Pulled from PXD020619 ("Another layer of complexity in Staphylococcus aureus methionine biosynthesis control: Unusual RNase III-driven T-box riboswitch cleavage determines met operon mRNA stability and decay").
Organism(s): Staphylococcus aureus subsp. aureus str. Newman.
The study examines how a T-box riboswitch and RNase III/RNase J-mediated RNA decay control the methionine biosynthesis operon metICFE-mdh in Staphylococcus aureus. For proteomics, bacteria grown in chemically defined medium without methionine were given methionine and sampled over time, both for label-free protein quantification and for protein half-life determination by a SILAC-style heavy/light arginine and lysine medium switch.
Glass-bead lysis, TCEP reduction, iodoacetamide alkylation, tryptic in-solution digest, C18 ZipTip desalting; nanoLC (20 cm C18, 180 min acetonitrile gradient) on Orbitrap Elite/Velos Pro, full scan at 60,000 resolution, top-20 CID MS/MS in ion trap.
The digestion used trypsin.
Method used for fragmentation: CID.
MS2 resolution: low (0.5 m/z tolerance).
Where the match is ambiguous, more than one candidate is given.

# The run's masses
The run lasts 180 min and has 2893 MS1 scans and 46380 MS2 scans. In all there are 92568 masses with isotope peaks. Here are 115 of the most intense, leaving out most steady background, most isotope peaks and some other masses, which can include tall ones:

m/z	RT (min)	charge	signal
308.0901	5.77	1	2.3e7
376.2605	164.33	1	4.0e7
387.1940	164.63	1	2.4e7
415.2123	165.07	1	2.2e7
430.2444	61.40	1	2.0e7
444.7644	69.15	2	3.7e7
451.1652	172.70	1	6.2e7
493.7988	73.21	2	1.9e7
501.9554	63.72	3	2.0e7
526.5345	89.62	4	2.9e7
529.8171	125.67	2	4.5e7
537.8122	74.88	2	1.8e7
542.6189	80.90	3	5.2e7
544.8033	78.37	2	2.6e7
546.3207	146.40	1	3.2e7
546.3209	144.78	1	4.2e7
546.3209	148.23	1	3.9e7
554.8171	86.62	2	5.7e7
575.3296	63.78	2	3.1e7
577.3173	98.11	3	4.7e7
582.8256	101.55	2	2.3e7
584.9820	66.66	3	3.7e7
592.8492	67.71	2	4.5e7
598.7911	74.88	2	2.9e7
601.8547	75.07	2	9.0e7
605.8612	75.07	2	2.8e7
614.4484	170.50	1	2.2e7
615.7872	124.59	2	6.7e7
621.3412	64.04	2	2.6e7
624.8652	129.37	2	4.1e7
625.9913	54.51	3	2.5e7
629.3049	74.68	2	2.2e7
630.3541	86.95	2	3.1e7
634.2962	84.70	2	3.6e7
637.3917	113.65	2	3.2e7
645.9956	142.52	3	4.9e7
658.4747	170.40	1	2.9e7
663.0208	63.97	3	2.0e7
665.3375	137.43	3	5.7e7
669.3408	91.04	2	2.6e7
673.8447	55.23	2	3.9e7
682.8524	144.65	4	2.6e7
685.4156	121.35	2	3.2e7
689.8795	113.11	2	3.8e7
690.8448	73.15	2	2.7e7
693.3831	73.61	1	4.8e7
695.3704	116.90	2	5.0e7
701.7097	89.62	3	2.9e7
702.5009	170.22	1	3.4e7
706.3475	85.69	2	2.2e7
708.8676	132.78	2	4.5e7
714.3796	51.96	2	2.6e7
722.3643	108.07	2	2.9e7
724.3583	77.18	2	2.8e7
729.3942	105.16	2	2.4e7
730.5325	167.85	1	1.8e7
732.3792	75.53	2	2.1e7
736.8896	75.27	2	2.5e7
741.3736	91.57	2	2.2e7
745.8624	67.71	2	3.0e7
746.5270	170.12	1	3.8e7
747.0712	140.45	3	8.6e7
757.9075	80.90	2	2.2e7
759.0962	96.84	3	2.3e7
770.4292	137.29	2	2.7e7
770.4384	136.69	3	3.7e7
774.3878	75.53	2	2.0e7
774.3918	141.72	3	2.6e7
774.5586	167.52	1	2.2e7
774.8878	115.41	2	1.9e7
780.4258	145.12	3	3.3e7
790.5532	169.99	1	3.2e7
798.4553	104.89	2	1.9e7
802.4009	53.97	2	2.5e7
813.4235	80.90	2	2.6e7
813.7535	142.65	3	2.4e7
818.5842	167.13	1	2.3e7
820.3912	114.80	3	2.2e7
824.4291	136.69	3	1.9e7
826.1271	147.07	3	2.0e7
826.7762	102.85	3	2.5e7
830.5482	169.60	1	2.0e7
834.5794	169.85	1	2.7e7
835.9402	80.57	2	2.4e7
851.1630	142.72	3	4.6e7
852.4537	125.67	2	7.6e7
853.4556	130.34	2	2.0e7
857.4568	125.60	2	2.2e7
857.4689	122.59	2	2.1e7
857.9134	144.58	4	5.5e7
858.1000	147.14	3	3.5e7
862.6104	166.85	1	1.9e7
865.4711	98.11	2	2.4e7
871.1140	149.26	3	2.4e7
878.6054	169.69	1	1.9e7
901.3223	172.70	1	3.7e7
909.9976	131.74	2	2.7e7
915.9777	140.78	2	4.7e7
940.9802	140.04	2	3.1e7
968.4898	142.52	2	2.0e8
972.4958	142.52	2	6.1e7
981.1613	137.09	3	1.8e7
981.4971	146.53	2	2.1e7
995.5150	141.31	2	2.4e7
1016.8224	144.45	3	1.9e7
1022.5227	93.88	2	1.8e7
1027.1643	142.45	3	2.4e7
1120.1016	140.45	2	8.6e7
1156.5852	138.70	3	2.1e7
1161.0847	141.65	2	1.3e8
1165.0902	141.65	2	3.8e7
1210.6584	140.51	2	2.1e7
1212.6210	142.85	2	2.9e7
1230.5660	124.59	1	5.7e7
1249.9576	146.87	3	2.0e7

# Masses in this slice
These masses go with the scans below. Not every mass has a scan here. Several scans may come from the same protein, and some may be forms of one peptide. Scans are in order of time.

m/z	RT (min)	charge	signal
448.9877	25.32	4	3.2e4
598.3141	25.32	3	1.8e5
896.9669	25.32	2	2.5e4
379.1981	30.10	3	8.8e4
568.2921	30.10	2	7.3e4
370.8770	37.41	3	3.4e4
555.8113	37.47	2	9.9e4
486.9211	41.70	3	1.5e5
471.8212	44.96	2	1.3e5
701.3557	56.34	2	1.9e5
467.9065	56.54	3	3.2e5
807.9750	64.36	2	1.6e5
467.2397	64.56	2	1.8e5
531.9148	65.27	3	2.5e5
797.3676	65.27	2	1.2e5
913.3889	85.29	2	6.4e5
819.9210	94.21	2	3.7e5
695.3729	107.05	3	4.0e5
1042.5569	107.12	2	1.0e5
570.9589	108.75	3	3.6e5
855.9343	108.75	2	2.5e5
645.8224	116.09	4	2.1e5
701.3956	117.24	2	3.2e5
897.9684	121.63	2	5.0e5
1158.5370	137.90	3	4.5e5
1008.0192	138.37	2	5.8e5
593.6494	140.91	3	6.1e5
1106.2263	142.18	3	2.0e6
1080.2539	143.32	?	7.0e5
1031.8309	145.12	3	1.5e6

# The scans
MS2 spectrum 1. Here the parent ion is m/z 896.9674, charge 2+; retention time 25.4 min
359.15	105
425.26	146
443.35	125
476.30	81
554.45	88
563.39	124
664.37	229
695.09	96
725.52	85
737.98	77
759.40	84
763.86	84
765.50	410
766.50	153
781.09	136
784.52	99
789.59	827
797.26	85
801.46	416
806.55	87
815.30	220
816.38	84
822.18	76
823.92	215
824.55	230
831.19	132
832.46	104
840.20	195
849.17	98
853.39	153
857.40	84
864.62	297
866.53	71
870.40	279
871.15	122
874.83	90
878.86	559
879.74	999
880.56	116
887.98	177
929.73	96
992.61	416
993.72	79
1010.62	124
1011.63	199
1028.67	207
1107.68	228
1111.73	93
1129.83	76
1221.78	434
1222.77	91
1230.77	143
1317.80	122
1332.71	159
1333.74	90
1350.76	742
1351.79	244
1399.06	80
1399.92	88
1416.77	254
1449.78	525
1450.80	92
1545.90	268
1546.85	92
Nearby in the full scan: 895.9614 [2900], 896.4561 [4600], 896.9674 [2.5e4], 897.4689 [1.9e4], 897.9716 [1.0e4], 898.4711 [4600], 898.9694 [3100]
Sequences that fit:
  NTKVENDKVTTSVETK 99%
Peak labels: b4-H2O+ = 425.26, b4+ = 443.35, y4+ = 476.30, b5-H2O+ or y10++ = 554.45, y5+ = 563.39, y6+ = 664.37, y13++ = 725.52, y7+ = 765.50, y7+ isotope = 766.50, b7-NH3+ = 784.52, y14++ = 789.59, b7+ = 801.46, y15++ = 840.20, y8+ = 864.62, precursor-H2O++ = 887.98, y9+ = 992.61, y9+ isotope = 993.72, b9-H2O+ = 1010.62, b9-NH3+ = 1011.63, b9+ = 1028.67, y10+ = 1107.68, b10-H2O+ = 1111.73, b10+ = 1129.83, y11+ = 1221.78, y11+ isotope = 1222.77, b11+ = 1230.77, b12+ = 1317.80, y12-H2O+ = 1332.71, y12+ = 1350.76, y12+ isotope = 1351.79, b13+ = 1416.77, y13+ = 1449.78, y13+ isotope = 1450.80, b14+ = 1545.90, b14+ isotope = 1546.85

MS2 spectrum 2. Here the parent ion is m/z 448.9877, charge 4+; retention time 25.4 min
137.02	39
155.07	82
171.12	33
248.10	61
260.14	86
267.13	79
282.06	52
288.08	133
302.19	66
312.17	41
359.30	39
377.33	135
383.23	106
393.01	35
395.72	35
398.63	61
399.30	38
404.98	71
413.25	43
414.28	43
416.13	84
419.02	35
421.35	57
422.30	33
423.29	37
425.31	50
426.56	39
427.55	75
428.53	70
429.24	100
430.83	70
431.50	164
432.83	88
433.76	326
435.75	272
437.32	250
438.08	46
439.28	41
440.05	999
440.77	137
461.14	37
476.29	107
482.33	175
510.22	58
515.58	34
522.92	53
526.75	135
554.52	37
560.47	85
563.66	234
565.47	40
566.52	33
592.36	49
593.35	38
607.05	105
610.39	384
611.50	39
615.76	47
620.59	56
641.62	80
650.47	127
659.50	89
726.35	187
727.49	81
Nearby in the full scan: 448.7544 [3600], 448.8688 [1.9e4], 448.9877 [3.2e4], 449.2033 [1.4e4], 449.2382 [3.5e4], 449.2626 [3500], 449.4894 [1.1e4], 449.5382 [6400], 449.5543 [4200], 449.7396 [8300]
Sequences that fit:
  NTKVENDKVTTSVETK 99%
Peak labels: y3-H2O+ = 359.30, y3+ = 377.33, b4-H2O+ = 425.31, y8++ = 432.83, b12+++ = 440.05, y4+ = 476.29, y15+++ = 560.47, b10++ = 565.47, b11-H2O++ = 607.05, b12-H2O++ = 650.47, b12++ = 659.50

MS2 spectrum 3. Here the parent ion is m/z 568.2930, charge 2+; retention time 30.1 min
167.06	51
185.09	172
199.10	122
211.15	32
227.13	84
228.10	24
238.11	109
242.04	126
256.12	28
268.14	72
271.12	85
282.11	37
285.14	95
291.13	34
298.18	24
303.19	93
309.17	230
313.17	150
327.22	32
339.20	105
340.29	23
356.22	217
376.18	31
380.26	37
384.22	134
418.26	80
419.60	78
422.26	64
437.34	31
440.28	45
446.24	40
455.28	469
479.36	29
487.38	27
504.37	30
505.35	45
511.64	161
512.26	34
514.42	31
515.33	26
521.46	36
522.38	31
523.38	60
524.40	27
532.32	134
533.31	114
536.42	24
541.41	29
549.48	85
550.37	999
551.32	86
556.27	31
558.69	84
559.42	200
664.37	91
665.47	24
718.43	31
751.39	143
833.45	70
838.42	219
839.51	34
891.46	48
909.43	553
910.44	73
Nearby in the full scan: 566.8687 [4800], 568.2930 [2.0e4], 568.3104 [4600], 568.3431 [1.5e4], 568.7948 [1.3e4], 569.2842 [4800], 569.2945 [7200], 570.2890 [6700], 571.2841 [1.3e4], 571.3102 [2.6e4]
Sequences that fit:
  LIASSMDDRK 99%
Peak labels: a2+ = 199.10, b2+ = 227.13, y2-H2O+ = 285.14, b3+ = 298.18, y2+ = 303.19, y6++ = 376.18, y3+ = 418.26, y8++ = 455.28, y4+ = 533.31, precursor-H2O++ = 559.42, y5+ = 664.37, y5+ isotope = 665.47, b7+ = 718.43, y6+ = 751.39, b8+ = 833.45, y7+ = 838.42, y7+ isotope = 839.51, y8-H2O+ = 891.46, y8+ = 909.43, y8+ isotope = 910.44

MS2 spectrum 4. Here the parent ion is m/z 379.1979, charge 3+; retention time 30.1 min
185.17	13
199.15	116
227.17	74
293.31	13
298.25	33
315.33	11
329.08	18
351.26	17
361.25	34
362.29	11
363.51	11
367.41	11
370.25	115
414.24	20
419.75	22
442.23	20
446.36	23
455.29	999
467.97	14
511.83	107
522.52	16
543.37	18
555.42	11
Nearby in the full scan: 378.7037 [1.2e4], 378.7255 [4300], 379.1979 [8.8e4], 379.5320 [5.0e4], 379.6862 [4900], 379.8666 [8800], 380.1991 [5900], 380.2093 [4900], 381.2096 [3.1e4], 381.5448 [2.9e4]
Same neutral mass as scan 3, in a different charge state and at about the same time. Shared peaks include that scan's b2+, b3+ and y8++.
Sequences that fit:
  LIASSMDDRK 90%
Peak labels: a2+ = 199.15, b2+ = 227.17, b3+ = 298.25, y7++ = 419.75, y8-H2O++ = 446.36, y8++ = 455.29, y9++ = 511.83

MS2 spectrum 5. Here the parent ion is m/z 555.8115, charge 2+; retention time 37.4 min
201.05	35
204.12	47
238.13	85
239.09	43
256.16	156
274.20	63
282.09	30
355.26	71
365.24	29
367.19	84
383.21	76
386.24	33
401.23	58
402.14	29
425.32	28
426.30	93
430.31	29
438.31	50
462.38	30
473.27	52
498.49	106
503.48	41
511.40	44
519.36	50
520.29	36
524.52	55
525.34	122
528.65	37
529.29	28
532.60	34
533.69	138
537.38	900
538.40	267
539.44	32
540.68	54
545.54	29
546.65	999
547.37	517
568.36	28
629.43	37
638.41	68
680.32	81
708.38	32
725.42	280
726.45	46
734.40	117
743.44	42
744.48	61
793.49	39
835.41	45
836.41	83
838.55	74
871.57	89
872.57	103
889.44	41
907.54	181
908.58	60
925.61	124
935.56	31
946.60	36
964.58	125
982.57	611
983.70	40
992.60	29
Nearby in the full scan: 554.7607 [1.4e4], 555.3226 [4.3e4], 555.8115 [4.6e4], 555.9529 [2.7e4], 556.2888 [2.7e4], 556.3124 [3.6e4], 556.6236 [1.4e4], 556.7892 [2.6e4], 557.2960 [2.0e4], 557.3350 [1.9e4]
Sequences that fit:
  KGSISLSAYGK 99%
Peak labels: y2+ = 204.12, b3-NH3+ = 256.16, y3+ = 367.19, b4+ = 386.24, y4+ = 438.31, b5+ = 473.27, y5+ = 525.34, precursor-H2O++ = 546.65, b6-H2O+ = 568.36, y6+ = 638.41, y7-NH3+ = 708.38, y7+ = 725.42, b8+ = 744.48, y8+ = 838.55, b9-H2O+ = 889.44, b9+ = 907.54, y9+ = 925.61, b10-H2O+ = 946.60, b10+ = 964.58, y10+ = 982.57, y10+ isotope = 983.70

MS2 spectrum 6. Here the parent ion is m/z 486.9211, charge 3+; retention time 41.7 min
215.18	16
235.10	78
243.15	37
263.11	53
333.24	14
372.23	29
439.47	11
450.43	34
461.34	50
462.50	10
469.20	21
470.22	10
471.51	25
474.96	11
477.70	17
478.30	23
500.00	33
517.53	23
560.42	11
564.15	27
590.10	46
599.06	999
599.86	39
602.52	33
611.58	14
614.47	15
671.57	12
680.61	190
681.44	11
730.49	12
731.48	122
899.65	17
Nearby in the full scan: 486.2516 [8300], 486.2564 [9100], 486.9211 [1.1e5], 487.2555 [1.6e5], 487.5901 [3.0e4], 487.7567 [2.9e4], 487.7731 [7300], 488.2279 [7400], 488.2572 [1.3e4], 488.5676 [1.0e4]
Sequences that fit:
  VYYRPGYVQTGR 99%
Peak labels: a2+ = 235.10, b2+ = 263.11, b7++ = 450.43, y4+ = 461.34, y4+ isotope = 462.50, b8++ = 500.00, y9++ = 517.53, y10-H2O++ = 590.10, y10++ = 599.06, y11++ = 680.61

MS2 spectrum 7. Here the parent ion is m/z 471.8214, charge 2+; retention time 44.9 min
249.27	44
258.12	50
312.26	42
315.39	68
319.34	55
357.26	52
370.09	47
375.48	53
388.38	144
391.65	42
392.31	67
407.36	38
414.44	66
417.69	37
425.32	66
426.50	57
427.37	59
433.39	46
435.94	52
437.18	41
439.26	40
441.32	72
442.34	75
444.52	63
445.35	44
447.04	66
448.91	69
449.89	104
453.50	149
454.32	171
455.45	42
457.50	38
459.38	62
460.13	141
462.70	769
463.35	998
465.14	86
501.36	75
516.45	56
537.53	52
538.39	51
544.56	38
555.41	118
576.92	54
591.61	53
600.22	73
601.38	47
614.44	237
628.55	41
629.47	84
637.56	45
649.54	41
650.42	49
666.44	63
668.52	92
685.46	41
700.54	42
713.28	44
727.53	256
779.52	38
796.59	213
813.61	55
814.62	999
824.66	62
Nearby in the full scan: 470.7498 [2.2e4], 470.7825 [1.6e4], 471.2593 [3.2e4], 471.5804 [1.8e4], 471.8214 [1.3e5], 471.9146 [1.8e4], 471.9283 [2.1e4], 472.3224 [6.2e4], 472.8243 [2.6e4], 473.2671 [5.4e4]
Sequences that fit:
  KSILILQK 99%
Peak labels: b3-NH3+ = 312.26, y3+ = 388.38, b4-NH3+ = 425.32, b4+ = 442.34, precursor-H2O++ = 462.70, y4+ = 501.36, b5+ = 555.41, y5+ = 614.44, b6+ = 668.52, y6+ = 727.53, b7-NH3+ = 779.52, b7+ = 796.59, y7+ = 814.62

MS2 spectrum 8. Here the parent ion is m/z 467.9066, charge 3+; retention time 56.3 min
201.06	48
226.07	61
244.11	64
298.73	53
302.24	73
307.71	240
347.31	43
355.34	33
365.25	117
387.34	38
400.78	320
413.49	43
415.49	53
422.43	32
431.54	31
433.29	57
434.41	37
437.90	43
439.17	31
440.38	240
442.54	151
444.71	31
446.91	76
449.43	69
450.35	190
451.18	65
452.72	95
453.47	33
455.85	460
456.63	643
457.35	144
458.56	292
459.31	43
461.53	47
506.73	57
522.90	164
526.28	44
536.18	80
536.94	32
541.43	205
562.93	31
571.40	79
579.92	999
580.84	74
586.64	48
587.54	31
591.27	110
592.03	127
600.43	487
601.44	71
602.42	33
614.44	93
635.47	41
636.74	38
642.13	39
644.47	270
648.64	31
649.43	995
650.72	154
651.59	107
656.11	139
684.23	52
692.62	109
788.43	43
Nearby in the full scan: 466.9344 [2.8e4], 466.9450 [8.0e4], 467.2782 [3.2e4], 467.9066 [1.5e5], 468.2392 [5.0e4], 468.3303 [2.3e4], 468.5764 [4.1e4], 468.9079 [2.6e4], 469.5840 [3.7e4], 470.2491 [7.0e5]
Sequences that fit:
  NENMLADPEKLK 99%
Peak labels: b2-H2O+ = 226.07, b2+ = 244.11, y5++ = 307.71, y6++ = 365.25, y7++ = 400.78, y8++ = 457.35, y9++ = 522.90, y10++ = 579.92, y5+ = 614.44, y11++ = 644.47, b7+ = 788.43

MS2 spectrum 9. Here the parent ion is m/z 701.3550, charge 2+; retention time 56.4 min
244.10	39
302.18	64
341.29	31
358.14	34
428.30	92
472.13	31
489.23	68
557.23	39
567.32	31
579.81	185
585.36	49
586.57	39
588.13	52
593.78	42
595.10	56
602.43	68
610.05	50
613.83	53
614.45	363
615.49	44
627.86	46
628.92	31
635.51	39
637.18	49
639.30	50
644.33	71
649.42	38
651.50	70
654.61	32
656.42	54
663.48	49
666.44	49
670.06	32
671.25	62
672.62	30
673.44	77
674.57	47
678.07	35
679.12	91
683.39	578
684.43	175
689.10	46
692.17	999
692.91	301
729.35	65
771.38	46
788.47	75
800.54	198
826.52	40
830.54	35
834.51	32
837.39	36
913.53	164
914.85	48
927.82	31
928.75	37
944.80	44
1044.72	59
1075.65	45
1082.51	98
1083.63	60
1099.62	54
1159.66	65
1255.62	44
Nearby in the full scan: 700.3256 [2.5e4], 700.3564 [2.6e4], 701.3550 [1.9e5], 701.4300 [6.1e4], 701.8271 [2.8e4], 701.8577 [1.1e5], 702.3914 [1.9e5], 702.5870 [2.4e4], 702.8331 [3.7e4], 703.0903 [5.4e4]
The same neutral mass as scan 8, in a different charge state and at about the same time. The peaks in common include that scan's b2+, b7+, y5+ and y10++.
Sequences that fit:
  NENMLADPEKLK 99%
Peak labels: b2+ = 244.10, b3-NH3+ = 341.29, b3+ = 358.14, b4-NH3+ = 472.13, b4+ = 489.23, y10++ = 579.81, b5-NH3+ = 585.36, b5+ = 602.43, y5+ = 614.45, y5+ isotope = 615.49, b6-NH3+ = 656.42, b6+ = 673.44, precursor-H2O++ = 692.17, y6+ = 729.35, b7-NH3+ = 771.38, b7+ = 788.47, y7+ = 800.54, y8+ = 913.53, y9+ = 1044.72, b11+ = 1255.62

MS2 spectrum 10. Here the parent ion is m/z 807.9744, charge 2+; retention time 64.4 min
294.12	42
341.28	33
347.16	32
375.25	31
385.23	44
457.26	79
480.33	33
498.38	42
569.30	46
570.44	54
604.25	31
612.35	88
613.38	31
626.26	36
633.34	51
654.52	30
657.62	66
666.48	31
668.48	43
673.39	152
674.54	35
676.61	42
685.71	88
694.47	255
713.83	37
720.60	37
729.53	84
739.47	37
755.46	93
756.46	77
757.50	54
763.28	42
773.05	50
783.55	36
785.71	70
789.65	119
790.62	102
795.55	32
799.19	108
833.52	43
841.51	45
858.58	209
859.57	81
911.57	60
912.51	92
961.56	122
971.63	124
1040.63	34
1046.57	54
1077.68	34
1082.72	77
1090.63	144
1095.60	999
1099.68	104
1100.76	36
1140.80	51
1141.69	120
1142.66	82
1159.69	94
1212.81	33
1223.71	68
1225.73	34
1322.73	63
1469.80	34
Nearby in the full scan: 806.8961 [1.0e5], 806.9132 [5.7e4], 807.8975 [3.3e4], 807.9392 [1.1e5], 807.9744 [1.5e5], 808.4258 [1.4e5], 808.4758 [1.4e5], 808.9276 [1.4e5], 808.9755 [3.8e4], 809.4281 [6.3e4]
Sequences that fit:
  STITIQIGKPTINTK 70%
  STITIQLGKPTINTK 25%
Peak labels, assuming the first: a4+ = 375.25, b4-H2O+ = 385.23, y4-H2O+ = 457.26, b5-H2O+ = 498.38, b6-H2O+ = 626.26, y12++ = 657.62, y6+ = 673.39, y6+ isotope = 674.54, a7+ = 729.53, b7-H2O+ = 739.47, y14-H2O++ = 755.46, y7-H2O+ = 783.55, precursor-H2O++ = 799.19, y8-NH3+ = 841.51, y8+ = 858.58, y8+ isotope = 859.57, y9+ = 971.63, y10-NH3+ = 1082.72, y10+ = 1099.68, y10+ isotope = 1100.76, b11+ = 1140.80, y11+ = 1212.81

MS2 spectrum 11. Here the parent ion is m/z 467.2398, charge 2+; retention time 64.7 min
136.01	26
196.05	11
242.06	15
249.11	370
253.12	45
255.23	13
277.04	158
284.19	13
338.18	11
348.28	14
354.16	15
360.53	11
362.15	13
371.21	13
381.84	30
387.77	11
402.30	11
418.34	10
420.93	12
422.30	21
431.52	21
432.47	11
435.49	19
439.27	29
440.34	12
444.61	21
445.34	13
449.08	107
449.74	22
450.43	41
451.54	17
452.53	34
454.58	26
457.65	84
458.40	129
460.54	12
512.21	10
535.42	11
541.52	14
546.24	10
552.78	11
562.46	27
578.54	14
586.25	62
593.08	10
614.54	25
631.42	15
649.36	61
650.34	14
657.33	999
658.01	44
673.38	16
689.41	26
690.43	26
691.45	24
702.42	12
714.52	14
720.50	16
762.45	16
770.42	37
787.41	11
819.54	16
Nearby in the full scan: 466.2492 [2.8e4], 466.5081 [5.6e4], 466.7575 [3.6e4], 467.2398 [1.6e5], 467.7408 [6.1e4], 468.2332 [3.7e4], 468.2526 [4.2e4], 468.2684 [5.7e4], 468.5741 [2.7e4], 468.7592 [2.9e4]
Sequences that fit:
  YIAEFYK 95%
Peak labels: a2+ = 249.11, b2+ = 277.04, y3-H2O+ = 439.27, precursor-H2O++ = 458.40, y4+ = 586.25, y5+ = 657.33, y6+ = 770.42

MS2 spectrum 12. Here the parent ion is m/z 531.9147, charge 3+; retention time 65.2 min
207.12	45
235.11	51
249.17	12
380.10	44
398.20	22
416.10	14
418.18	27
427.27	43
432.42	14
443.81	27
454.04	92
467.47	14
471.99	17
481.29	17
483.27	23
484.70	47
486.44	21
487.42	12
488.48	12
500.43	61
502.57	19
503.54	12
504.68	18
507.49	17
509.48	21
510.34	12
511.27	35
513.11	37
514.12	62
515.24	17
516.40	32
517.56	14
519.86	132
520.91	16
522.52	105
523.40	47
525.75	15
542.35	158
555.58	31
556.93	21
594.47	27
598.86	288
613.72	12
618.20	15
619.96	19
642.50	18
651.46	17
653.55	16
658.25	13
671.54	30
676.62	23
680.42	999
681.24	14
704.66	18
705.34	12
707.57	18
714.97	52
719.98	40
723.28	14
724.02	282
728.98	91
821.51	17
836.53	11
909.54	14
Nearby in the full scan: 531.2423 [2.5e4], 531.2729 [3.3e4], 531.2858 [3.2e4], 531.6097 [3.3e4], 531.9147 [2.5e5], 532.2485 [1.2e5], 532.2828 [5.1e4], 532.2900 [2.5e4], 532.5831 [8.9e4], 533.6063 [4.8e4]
Sequences that fit:
  FSYIDDEANNHLR 99%
Peak labels: a2+ = 207.12, b2+ = 235.11, b3-H2O+ = 380.10, b3+ = 398.20, y11+++ = 454.04, y8++ = 484.70, b4+ = 511.27, y9++ = 542.35, y10++ = 598.86, y11++ = 680.42, y12++ = 724.02

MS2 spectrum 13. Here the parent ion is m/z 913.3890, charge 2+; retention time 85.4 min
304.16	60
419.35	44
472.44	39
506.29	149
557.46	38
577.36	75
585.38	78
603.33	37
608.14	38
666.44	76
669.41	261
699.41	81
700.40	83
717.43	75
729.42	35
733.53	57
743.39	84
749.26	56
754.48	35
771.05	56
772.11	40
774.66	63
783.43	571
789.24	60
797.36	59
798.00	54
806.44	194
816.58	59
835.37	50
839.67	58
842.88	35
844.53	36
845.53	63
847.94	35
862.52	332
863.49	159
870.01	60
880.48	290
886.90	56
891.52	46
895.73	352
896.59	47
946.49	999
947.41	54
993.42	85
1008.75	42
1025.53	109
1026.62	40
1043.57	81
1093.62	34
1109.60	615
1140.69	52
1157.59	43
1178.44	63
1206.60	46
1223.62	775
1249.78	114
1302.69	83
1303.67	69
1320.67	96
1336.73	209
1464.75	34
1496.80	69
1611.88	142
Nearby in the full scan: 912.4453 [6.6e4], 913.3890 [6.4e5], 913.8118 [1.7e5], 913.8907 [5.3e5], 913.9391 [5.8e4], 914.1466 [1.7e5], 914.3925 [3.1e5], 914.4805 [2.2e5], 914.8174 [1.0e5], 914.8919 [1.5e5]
Sequences that fit:
  TIDC[Carbamidomethyl]LNYYNYSDER 99%
Peak labels: y2+ = 304.16, y3+ = 419.35, y4+ = 506.29, b5-H2O+ = 585.38, y5+ = 669.41, b6-H2O+ = 699.41, b6-NH3+ = 700.40, b6+ = 717.43, y6+ = 783.43, y12++ = 806.44, b7-H2O+ = 862.52, b7+ = 880.48, y7+ = 946.49, y7+ isotope = 947.41, b8-H2O+ = 1025.53, b8+ = 1043.57, y8+ = 1109.60, b9-NH3+ = 1140.69, b9+ = 1157.59, y9-NH3+ = 1206.60, y9+ = 1223.62, b10-H2O+ = 1302.69, b10+ = 1320.67, y10+ = 1336.73, y11+ = 1496.80, y12+ = 1611.88

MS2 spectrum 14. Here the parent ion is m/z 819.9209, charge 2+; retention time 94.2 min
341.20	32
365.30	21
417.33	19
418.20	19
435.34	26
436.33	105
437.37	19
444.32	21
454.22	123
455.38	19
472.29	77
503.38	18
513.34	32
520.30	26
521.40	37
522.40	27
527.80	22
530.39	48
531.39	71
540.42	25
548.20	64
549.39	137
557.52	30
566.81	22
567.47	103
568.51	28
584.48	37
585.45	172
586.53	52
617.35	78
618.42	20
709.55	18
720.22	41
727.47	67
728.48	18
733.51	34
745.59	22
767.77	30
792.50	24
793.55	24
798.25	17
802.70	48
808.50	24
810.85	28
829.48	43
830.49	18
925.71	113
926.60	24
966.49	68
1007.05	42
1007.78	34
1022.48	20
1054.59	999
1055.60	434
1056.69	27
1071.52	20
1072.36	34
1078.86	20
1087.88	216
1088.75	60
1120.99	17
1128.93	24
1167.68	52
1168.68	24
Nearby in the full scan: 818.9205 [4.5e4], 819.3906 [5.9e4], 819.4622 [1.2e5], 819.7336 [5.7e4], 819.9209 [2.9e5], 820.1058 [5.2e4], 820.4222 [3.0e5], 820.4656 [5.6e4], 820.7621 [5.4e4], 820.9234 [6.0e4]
Sequences that fit:
  SLLSAIPQPDPESER 90%
Peak labels: a5+ = 444.32, b5-H2O+ = 454.22, b5-H2O+ isotope = 455.38, b5+ = 472.29, y4+ = 520.30, y9++ = 527.80, a6+ = 557.52, b6-H2O+ = 567.47, b6-H2O+ isotope = 568.51, y10++ = 584.48, b6+ = 585.45, b6+ isotope = 586.53, y5+ = 617.35, y5+ isotope = 618.42, b8-H2O+ = 792.50, y7+ = 829.48, y7+ isotope = 830.49, y9+ = 1054.59, y9+ isotope = 1055.60, y10+ = 1167.68, y10+ isotope = 1168.68

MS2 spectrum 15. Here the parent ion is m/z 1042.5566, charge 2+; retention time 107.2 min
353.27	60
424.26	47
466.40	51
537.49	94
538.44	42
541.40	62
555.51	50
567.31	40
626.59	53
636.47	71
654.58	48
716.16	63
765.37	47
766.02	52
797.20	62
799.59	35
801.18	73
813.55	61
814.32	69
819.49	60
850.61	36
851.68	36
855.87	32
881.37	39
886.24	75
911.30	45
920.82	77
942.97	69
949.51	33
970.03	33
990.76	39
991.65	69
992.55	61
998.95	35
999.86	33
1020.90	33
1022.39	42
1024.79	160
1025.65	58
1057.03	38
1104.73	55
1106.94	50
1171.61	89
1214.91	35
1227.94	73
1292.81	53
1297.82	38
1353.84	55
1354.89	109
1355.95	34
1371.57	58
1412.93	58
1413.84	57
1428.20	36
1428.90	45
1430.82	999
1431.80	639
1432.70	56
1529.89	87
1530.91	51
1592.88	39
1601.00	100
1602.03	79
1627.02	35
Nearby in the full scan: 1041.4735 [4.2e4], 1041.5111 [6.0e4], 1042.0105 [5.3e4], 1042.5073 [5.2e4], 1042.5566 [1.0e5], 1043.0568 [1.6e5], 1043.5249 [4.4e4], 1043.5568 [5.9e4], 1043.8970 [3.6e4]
Sequences that fit:
  SLLGIAVPTQIATHDSDFAK 99%
Peak labels: b4-H2O+ = 353.27, b5-H2O+ = 466.40, b6-H2O+ = 537.49, b6+ = 555.51, y5+ = 567.31, a7+ = 626.59, b7-H2O+ = 636.47, b7+ = 654.58, y13++ = 716.16, y15++ = 801.18, y7+ = 819.49, y17++ = 886.24, y9+ = 991.65, y10+ = 1104.73, y13+ = 1430.82, y13+ isotope = 1431.80, y14+ = 1529.89, y14+ isotope = 1530.91, y15+ = 1601.00, y15+ isotope = 1602.03

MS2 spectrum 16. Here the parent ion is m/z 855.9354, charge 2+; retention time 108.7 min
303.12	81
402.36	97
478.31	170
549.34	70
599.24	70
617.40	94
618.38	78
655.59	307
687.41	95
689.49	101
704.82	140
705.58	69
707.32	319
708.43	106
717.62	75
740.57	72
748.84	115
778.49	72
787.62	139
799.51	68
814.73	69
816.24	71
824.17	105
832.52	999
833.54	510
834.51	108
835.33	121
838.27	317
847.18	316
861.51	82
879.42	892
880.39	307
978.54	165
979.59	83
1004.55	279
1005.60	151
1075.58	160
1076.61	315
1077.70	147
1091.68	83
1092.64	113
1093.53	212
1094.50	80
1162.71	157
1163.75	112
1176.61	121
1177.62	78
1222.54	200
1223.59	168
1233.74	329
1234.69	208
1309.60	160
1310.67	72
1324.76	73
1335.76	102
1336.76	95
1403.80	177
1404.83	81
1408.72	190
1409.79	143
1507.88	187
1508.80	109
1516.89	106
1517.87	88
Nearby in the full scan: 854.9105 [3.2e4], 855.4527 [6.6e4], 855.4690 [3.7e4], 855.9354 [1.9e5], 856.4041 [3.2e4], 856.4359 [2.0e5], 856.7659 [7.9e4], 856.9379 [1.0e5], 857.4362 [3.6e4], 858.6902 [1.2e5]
Sequences that fit:
  HGLGIGGDGDPWFVVGK 99%
Peak labels: y3+ = 303.12, y4+ = 402.36, b5+ = 478.31, y5+ = 549.34, y12++ = 617.40, b13++ = 655.59, b8+ = 707.32, b8+ isotope = 708.43, y16-H2O++ = 778.49, y16++ = 787.62, y7+ = 832.52, y7+ isotope = 833.54, precursor-H2O++ = 847.18, b10-H2O+ = 861.51, b10+ = 879.42, b10+ isotope = 880.39, y9+ = 1004.55, y9+ isotope = 1005.60, b12+ = 1162.71, b12+ isotope = 1163.75, y11+ = 1176.61, y11+ isotope = 1177.62, y12+ = 1233.74, y12+ isotope = 1234.69, b13+ = 1309.60, b13+ isotope = 1310.67, y14+ = 1403.80, y14+ isotope = 1404.83, b14+ = 1408.72, b14+ isotope = 1409.79, b15+ = 1507.88, b15+ isotope = 1508.80, y15+ = 1516.89, y15+ isotope = 1517.87

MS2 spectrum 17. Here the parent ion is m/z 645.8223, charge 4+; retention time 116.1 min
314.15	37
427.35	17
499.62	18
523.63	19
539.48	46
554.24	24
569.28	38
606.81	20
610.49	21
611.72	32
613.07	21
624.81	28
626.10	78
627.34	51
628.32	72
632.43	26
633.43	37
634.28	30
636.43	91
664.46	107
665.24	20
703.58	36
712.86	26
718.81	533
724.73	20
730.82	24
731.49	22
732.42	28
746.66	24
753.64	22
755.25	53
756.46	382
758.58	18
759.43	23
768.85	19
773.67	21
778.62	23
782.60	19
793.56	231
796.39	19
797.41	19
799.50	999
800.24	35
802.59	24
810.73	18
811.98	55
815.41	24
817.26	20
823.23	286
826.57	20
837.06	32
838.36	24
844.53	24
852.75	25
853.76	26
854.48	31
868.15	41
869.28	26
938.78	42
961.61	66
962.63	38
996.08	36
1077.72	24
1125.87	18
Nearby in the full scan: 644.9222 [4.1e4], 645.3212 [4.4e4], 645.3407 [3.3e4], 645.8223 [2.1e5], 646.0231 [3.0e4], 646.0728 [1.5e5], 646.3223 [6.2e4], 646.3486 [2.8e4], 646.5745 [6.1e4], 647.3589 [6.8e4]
Sequences that fit:
  LAEIYDGDTSKVELAGVLHDFC[Carbamidomethyl]K 99%
Peak labels: b3+ = 314.15, y4+ = 569.28, y18+++ = 664.46, y19+++ = 718.81, y20+++ = 756.46, y21+++ = 799.50, y22+++ or b16-H2O++ = 823.23, y18++ = 996.08, y19++ = 1077.72

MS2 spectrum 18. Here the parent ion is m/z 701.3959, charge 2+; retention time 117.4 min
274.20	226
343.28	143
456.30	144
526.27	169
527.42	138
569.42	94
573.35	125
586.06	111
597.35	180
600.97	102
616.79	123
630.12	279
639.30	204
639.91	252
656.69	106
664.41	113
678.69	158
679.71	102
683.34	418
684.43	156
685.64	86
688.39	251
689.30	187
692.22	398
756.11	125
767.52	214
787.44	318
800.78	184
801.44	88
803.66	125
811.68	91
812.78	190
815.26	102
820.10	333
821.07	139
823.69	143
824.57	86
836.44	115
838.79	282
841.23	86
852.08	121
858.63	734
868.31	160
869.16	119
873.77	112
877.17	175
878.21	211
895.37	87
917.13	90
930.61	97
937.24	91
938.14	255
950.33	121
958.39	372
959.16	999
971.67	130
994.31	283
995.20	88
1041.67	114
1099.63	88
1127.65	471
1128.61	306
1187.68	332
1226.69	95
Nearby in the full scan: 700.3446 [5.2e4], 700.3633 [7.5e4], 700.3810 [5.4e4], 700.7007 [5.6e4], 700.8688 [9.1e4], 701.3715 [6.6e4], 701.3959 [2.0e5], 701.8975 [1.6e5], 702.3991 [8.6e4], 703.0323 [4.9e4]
Sequences that fit:
  TIDTLAVDVLDVK 99%
Peak labels: y3-H2O+ = 343.28, y4-H2O+ = 456.30, b5-H2O+ = 526.27, y5+ = 573.35, b6-H2O+ = 597.35, y6+ = 688.39, precursor-H2O++ = 692.22, y7+ = 787.44, y8+ = 858.63, y9+ = 971.67, b10+ = 1041.67, y11+ = 1187.68

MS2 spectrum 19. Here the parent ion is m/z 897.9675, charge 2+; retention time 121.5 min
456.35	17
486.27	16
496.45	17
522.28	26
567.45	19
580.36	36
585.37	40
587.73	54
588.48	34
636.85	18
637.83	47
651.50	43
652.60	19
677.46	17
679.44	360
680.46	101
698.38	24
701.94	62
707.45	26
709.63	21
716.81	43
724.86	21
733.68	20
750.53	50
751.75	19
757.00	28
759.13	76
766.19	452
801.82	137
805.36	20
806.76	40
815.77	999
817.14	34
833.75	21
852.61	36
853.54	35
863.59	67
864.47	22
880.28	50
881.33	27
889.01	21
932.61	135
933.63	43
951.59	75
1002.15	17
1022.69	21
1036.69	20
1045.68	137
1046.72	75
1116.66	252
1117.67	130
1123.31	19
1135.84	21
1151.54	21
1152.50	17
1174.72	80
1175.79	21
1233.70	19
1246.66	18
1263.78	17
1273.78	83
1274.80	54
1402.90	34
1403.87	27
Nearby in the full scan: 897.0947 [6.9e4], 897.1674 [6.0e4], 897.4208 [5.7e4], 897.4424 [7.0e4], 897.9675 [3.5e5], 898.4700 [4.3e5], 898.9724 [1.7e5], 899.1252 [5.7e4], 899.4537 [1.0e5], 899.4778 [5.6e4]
Sequences that fit:
  ALHEEVPGVIEVEQVF 99%
Peak labels: y4+ = 522.28, b5+ = 580.36, a6+ = 651.50, b6+ = 679.44, b6+ isotope = 680.46, y6+ = 750.53, b14++ = 766.19, b15++ = 815.77, y7+ = 863.59, y7+ isotope = 864.47, b9+ = 932.61, b9+ isotope = 933.63, b10+ = 1045.68, b10+ isotope = 1046.72, y10+ = 1116.66, y10+ isotope = 1117.67, b11+ = 1174.72, b11+ isotope = 1175.79, b12+ = 1273.78, b12+ isotope = 1274.80, b13+ = 1402.90, b13+ isotope = 1403.87

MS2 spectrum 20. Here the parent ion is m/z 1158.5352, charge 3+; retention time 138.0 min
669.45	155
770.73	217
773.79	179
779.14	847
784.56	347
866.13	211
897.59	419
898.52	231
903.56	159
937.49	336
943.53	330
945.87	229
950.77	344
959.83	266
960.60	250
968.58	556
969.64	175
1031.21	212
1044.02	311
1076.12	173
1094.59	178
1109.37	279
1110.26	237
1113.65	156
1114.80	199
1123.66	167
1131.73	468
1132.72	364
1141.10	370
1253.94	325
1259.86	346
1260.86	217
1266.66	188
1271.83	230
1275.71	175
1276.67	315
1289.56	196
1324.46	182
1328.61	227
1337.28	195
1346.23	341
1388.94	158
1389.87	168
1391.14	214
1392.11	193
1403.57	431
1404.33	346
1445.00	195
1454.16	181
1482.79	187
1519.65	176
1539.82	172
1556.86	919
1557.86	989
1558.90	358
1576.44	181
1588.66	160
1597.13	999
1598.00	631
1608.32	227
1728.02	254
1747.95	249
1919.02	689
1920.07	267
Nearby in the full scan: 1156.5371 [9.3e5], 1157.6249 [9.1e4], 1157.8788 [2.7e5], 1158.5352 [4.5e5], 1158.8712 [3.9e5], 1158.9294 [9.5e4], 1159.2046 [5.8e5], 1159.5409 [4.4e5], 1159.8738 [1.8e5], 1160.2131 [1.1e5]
Sequences that fit:
  MQGYNVLHPMGWDAFGLPAEQYALDTGNDPR[Label:13C(6)15N(4)] 99%
Peak labels: y6+ = 669.45, y14++ = 779.14, y7+ = 784.56, y8+ = 897.59, y8+ isotope = 898.52, y17++ = 937.49, b8+ = 943.53, b17++ = 959.83, y9+ = 968.58, y9+ isotope = 969.64, y10-H2O+ = 1113.65, y20++ = 1123.66, y10+ = 1131.73, y10+ isotope = 1132.72, b22++ = 1253.94, y11+ = 1259.86, y11+ isotope = 1260.86, b23++ = 1289.56, y12+ = 1388.94, y12+ isotope = 1389.87, y25++ = 1391.14, b25++ = 1403.57, b26-H2O++ = 1445.00, b26++ = 1454.16, y14+ = 1556.86, y14+ isotope = 1557.86, b29++ = 1597.13, b15+ = 1747.95

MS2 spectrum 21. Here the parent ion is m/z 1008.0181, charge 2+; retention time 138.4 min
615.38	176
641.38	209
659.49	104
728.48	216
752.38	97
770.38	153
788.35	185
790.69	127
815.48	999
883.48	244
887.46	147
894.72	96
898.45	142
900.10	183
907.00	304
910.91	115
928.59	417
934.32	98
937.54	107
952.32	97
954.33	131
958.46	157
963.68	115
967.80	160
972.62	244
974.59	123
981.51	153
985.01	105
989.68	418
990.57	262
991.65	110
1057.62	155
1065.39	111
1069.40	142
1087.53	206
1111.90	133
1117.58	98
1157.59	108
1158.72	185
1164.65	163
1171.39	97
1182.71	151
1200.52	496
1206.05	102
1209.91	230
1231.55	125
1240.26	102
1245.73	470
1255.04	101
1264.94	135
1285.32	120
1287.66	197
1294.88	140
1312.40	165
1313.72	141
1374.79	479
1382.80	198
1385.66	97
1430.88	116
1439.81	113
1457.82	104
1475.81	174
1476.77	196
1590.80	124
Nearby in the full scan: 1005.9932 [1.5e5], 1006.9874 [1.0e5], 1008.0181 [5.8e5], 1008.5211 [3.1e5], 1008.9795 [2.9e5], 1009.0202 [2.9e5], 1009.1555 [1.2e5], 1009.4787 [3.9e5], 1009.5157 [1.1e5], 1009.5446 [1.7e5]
Sequences that fit:
  DSPLDIESTEISINNLVR 99%
Peak labels: y5+ = 615.38, b6+ = 641.38, y6+ = 728.48, b7-H2O+ = 752.38, b7+ = 770.38, y7+ = 815.48, y16++ = 907.00, y8+ = 928.59, b9+ = 958.46, y9+ = 1057.62, b10+ = 1087.53, y10+ = 1158.72, b11+ = 1200.52, y11+ = 1245.73, b12+ = 1287.66, y12+ = 1374.79, b13-H2O+ = 1382.80

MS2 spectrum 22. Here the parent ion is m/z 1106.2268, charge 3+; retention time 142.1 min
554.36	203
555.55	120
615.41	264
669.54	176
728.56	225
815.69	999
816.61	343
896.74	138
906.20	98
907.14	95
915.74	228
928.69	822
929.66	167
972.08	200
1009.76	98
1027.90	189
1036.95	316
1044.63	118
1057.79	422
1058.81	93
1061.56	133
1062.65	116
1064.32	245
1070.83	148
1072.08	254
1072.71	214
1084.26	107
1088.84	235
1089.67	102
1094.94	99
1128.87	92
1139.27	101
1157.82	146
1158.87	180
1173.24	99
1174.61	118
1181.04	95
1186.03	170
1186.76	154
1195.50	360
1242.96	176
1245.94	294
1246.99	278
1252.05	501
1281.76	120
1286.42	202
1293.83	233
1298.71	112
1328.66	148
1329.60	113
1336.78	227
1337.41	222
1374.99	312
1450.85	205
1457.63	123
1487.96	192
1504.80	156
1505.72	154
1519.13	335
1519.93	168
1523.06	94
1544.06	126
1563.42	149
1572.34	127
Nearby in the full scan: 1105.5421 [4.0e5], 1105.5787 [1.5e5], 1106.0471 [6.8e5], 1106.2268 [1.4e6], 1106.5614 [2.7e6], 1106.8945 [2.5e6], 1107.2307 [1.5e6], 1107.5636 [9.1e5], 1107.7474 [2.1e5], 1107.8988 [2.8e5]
Relative to scan 21, this peptide measures about 1301.64 Da heavier. The peaks in common include that scan's y5+, y6+, y7+, y8+, y9+, y10+, y11+ and y12+.
Sequences that fit:
  NDGMNISDTLIKDSPLDIESTEISINNLVR 90%
Peak labels: y5+ = 615.41, y6+ = 728.56, y7+ = 815.69, y7+ isotope = 816.61, b17++ = 915.74, y8+ = 928.69, y8+ isotope = 929.66, b18++ = 972.08, b19-H2O++ = 1027.90, b19++ = 1036.95, b10-NH3+ = 1044.63, y9+ = 1057.79, y9+ isotope = 1058.81, b10+ = 1061.56, y20++ = 1128.87, y10+ = 1158.87, b11+ = 1174.61, b22++ = 1195.50, b23-H2O++ = 1242.96, y11+ = 1245.94, y11+ isotope = 1246.99, b23++ = 1252.05, b24-H2O++ = 1286.42, y24++ = 1336.78, y12+ = 1374.99, y13+ = 1487.96, b14+ = 1504.80, b14+ isotope = 1505.72

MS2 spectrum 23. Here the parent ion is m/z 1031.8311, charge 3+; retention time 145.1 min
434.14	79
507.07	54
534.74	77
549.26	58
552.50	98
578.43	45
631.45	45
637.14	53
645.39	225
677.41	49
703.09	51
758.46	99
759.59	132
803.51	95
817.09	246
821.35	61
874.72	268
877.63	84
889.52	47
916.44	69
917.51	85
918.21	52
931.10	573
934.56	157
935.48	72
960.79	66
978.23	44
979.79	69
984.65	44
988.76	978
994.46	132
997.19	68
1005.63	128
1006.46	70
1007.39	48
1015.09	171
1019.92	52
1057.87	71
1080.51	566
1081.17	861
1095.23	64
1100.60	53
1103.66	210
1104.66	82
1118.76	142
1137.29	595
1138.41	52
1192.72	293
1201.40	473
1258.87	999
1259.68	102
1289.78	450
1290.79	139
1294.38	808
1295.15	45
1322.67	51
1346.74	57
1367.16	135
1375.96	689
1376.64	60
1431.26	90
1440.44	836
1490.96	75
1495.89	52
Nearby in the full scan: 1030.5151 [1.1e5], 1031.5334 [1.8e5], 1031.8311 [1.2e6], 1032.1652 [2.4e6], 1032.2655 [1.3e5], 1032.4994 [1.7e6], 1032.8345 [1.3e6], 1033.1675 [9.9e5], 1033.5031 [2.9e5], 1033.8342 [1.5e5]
Sequences that fit:
  ITEYADQLLADLDDLDWPESLKDMQR 99%
Peak labels: y3+ = 434.14, y4+ = 549.26, y9++ = 552.50, b5+ = 578.43, y10++ = 645.39, y5+ = 677.41, y11++ = 703.09, y19+++ = 758.46, y12++ = 759.59, b7-H2O+ = 803.51, y13++ = 817.09, b7+ = 821.35, y14++ = 874.72, y7+ = 877.63, b8-H2O+ = 916.44, b8-NH3+ or y23+++ = 917.51, y15++ = 931.10, b8+ = 934.56, b8+ isotope = 935.48, y24+++ = 960.79, y16++ = 988.76, y25+++ = 994.46, y17-H2O++ = 1015.09, y18++ = 1080.51, y9+ = 1103.66, y9+ isotope = 1104.66, b10+ = 1118.76, y19++ = 1137.29, y20++ = 1201.40, y21++ = 1258.87, y10+ = 1289.78, y10+ isotope = 1290.79, y22++ = 1294.38, b12+ = 1346.74, y23++ = 1375.96, y24-H2O++ = 1431.26, y24++ = 1440.44, y25++ = 1490.96

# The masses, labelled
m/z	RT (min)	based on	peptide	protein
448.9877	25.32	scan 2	NTKVENDKVTTSVETK	Lytic regulatory protein (A0A0H3KE71)
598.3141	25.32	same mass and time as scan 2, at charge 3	NTKVENDKVTTSVETK	Lytic regulatory protein (A0A0H3KE71)
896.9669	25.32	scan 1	NTKVENDKVTTSVETK	Lytic regulatory protein (A0A0H3KE71)
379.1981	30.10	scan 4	LIASSMDDRK	DUF4393 domain-containing protein (A0A0H3KFS4)
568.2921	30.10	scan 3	LIASSMDDRK	DUF4393 domain-containing protein (A0A0H3KFS4)
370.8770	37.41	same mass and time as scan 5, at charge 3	KGSISLSAYGK	DUF4393 domain-containing protein (A0A0H3KFS4)
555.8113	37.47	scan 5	KGSISLSAYGK	DUF4393 domain-containing protein (A0A0H3KFS4)
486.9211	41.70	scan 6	VYYRPGYVQTGR	Peptidase M20 dimerisation domain-containing protein (A0A0H3K5J0)
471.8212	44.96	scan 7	KSILILQK	Uncharacterized protein (A0A0H3KH13)
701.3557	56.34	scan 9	NENMLADPEKLK	leuS
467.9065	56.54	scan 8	NENMLADPEKLK	leuS
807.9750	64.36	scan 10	STITIQIGKPTINTK (I or L uncertain)	Uncharacterized protein (A0A0H3KCU1)
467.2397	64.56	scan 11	YIAEFYK	Peptidase M20 dimerisation domain-containing protein (A0A0H3K5J0)
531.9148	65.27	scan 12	FSYIDDEANNHLR	oppF
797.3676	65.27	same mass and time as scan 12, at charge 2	FSYIDDEANNHLR	oppF
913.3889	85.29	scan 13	TIDC[Carbamidomethyl]LNYYNYSDER	bis(5'-nucleosyl)-tetraphosphatase (symmetrical) (A0A0H3KGS5)
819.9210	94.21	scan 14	SLLSAIPQPDPESER	oppF
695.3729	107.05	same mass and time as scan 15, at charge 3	SLLGIAVPTQIATHDSDFAK	azo1
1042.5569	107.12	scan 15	SLLGIAVPTQIATHDSDFAK	azo1
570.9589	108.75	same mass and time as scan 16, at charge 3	HGLGIGGDGDPWFVVGK	mnmA
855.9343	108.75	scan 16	HGLGIGGDGDPWFVVGK	mnmA
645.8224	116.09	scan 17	LAEIYDGDTSKVELAGVLHDFC[Carbamidomethyl]K	bis(5'-nucleosyl)-tetraphosphatase (symmetrical) (A0A0H3KGS5)
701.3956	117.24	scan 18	TIDTLAVDVLDVK	Peptidase M20 domain-containing protein 2 (A0A0H3KI11)
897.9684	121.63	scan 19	ALHEEVPGVIEVEQVF	Uncharacterized protein (A0A0H3K7R0)
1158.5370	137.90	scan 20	MQGYNVLHPMGWDAFGLPAEQYALDTGNDPR[Label:13C(6)15N(4)]	leuS
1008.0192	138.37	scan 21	DSPLDIESTEISINNLVR	DUF4393 domain-containing protein (A0A0H3KFS4)
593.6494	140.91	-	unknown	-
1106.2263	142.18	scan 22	NDGMNISDTLIKDSPLDIESTEISINNLVR	DUF4393 domain-containing protein (A0A0H3KFS4)
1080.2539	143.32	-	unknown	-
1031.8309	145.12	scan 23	ITEYADQLLADLDDLDWPESLKDMQR	leuS

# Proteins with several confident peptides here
- Scans 3, 4, 5, 21 and 22: 4 peptides of DUF4393 domain-containing protein (NWMN_0274, A0A0H3KFS4). These scans cover residues 100-109, 154-183 and 267-277 of its 285 residues.
- Scans 6 and 11: 2 peptides of Peptidase M20 dimerisation domain-containing protein (NWMN_0047, A0A0H3K5J0). These scans cover residues 42-48 and 177-188 of its 395 residues.
- Scans 8, 9, 20 and 23: 3 peptides of Leucine--tRNA ligase (leuS, A6QHU1). These scans cover residues 68-98, 195-220 and 509-520 of its 805 residues.
- Scans 12 and 14: 2 peptides of Oligopeptide ABC transporter, ATP-binding protein (oppF, A0A0H3KBU5). These scans cover residues 252-266 and 271-283 of its 313 residues.
- Scans 13 and 17: 2 peptides of bis(5'-nucleosyl)-tetraphosphatase (symmetrical) (NWMN_1495, A0A0H3KGS5). These scans cover residues 32-54 and 177-190 of its 194 residues.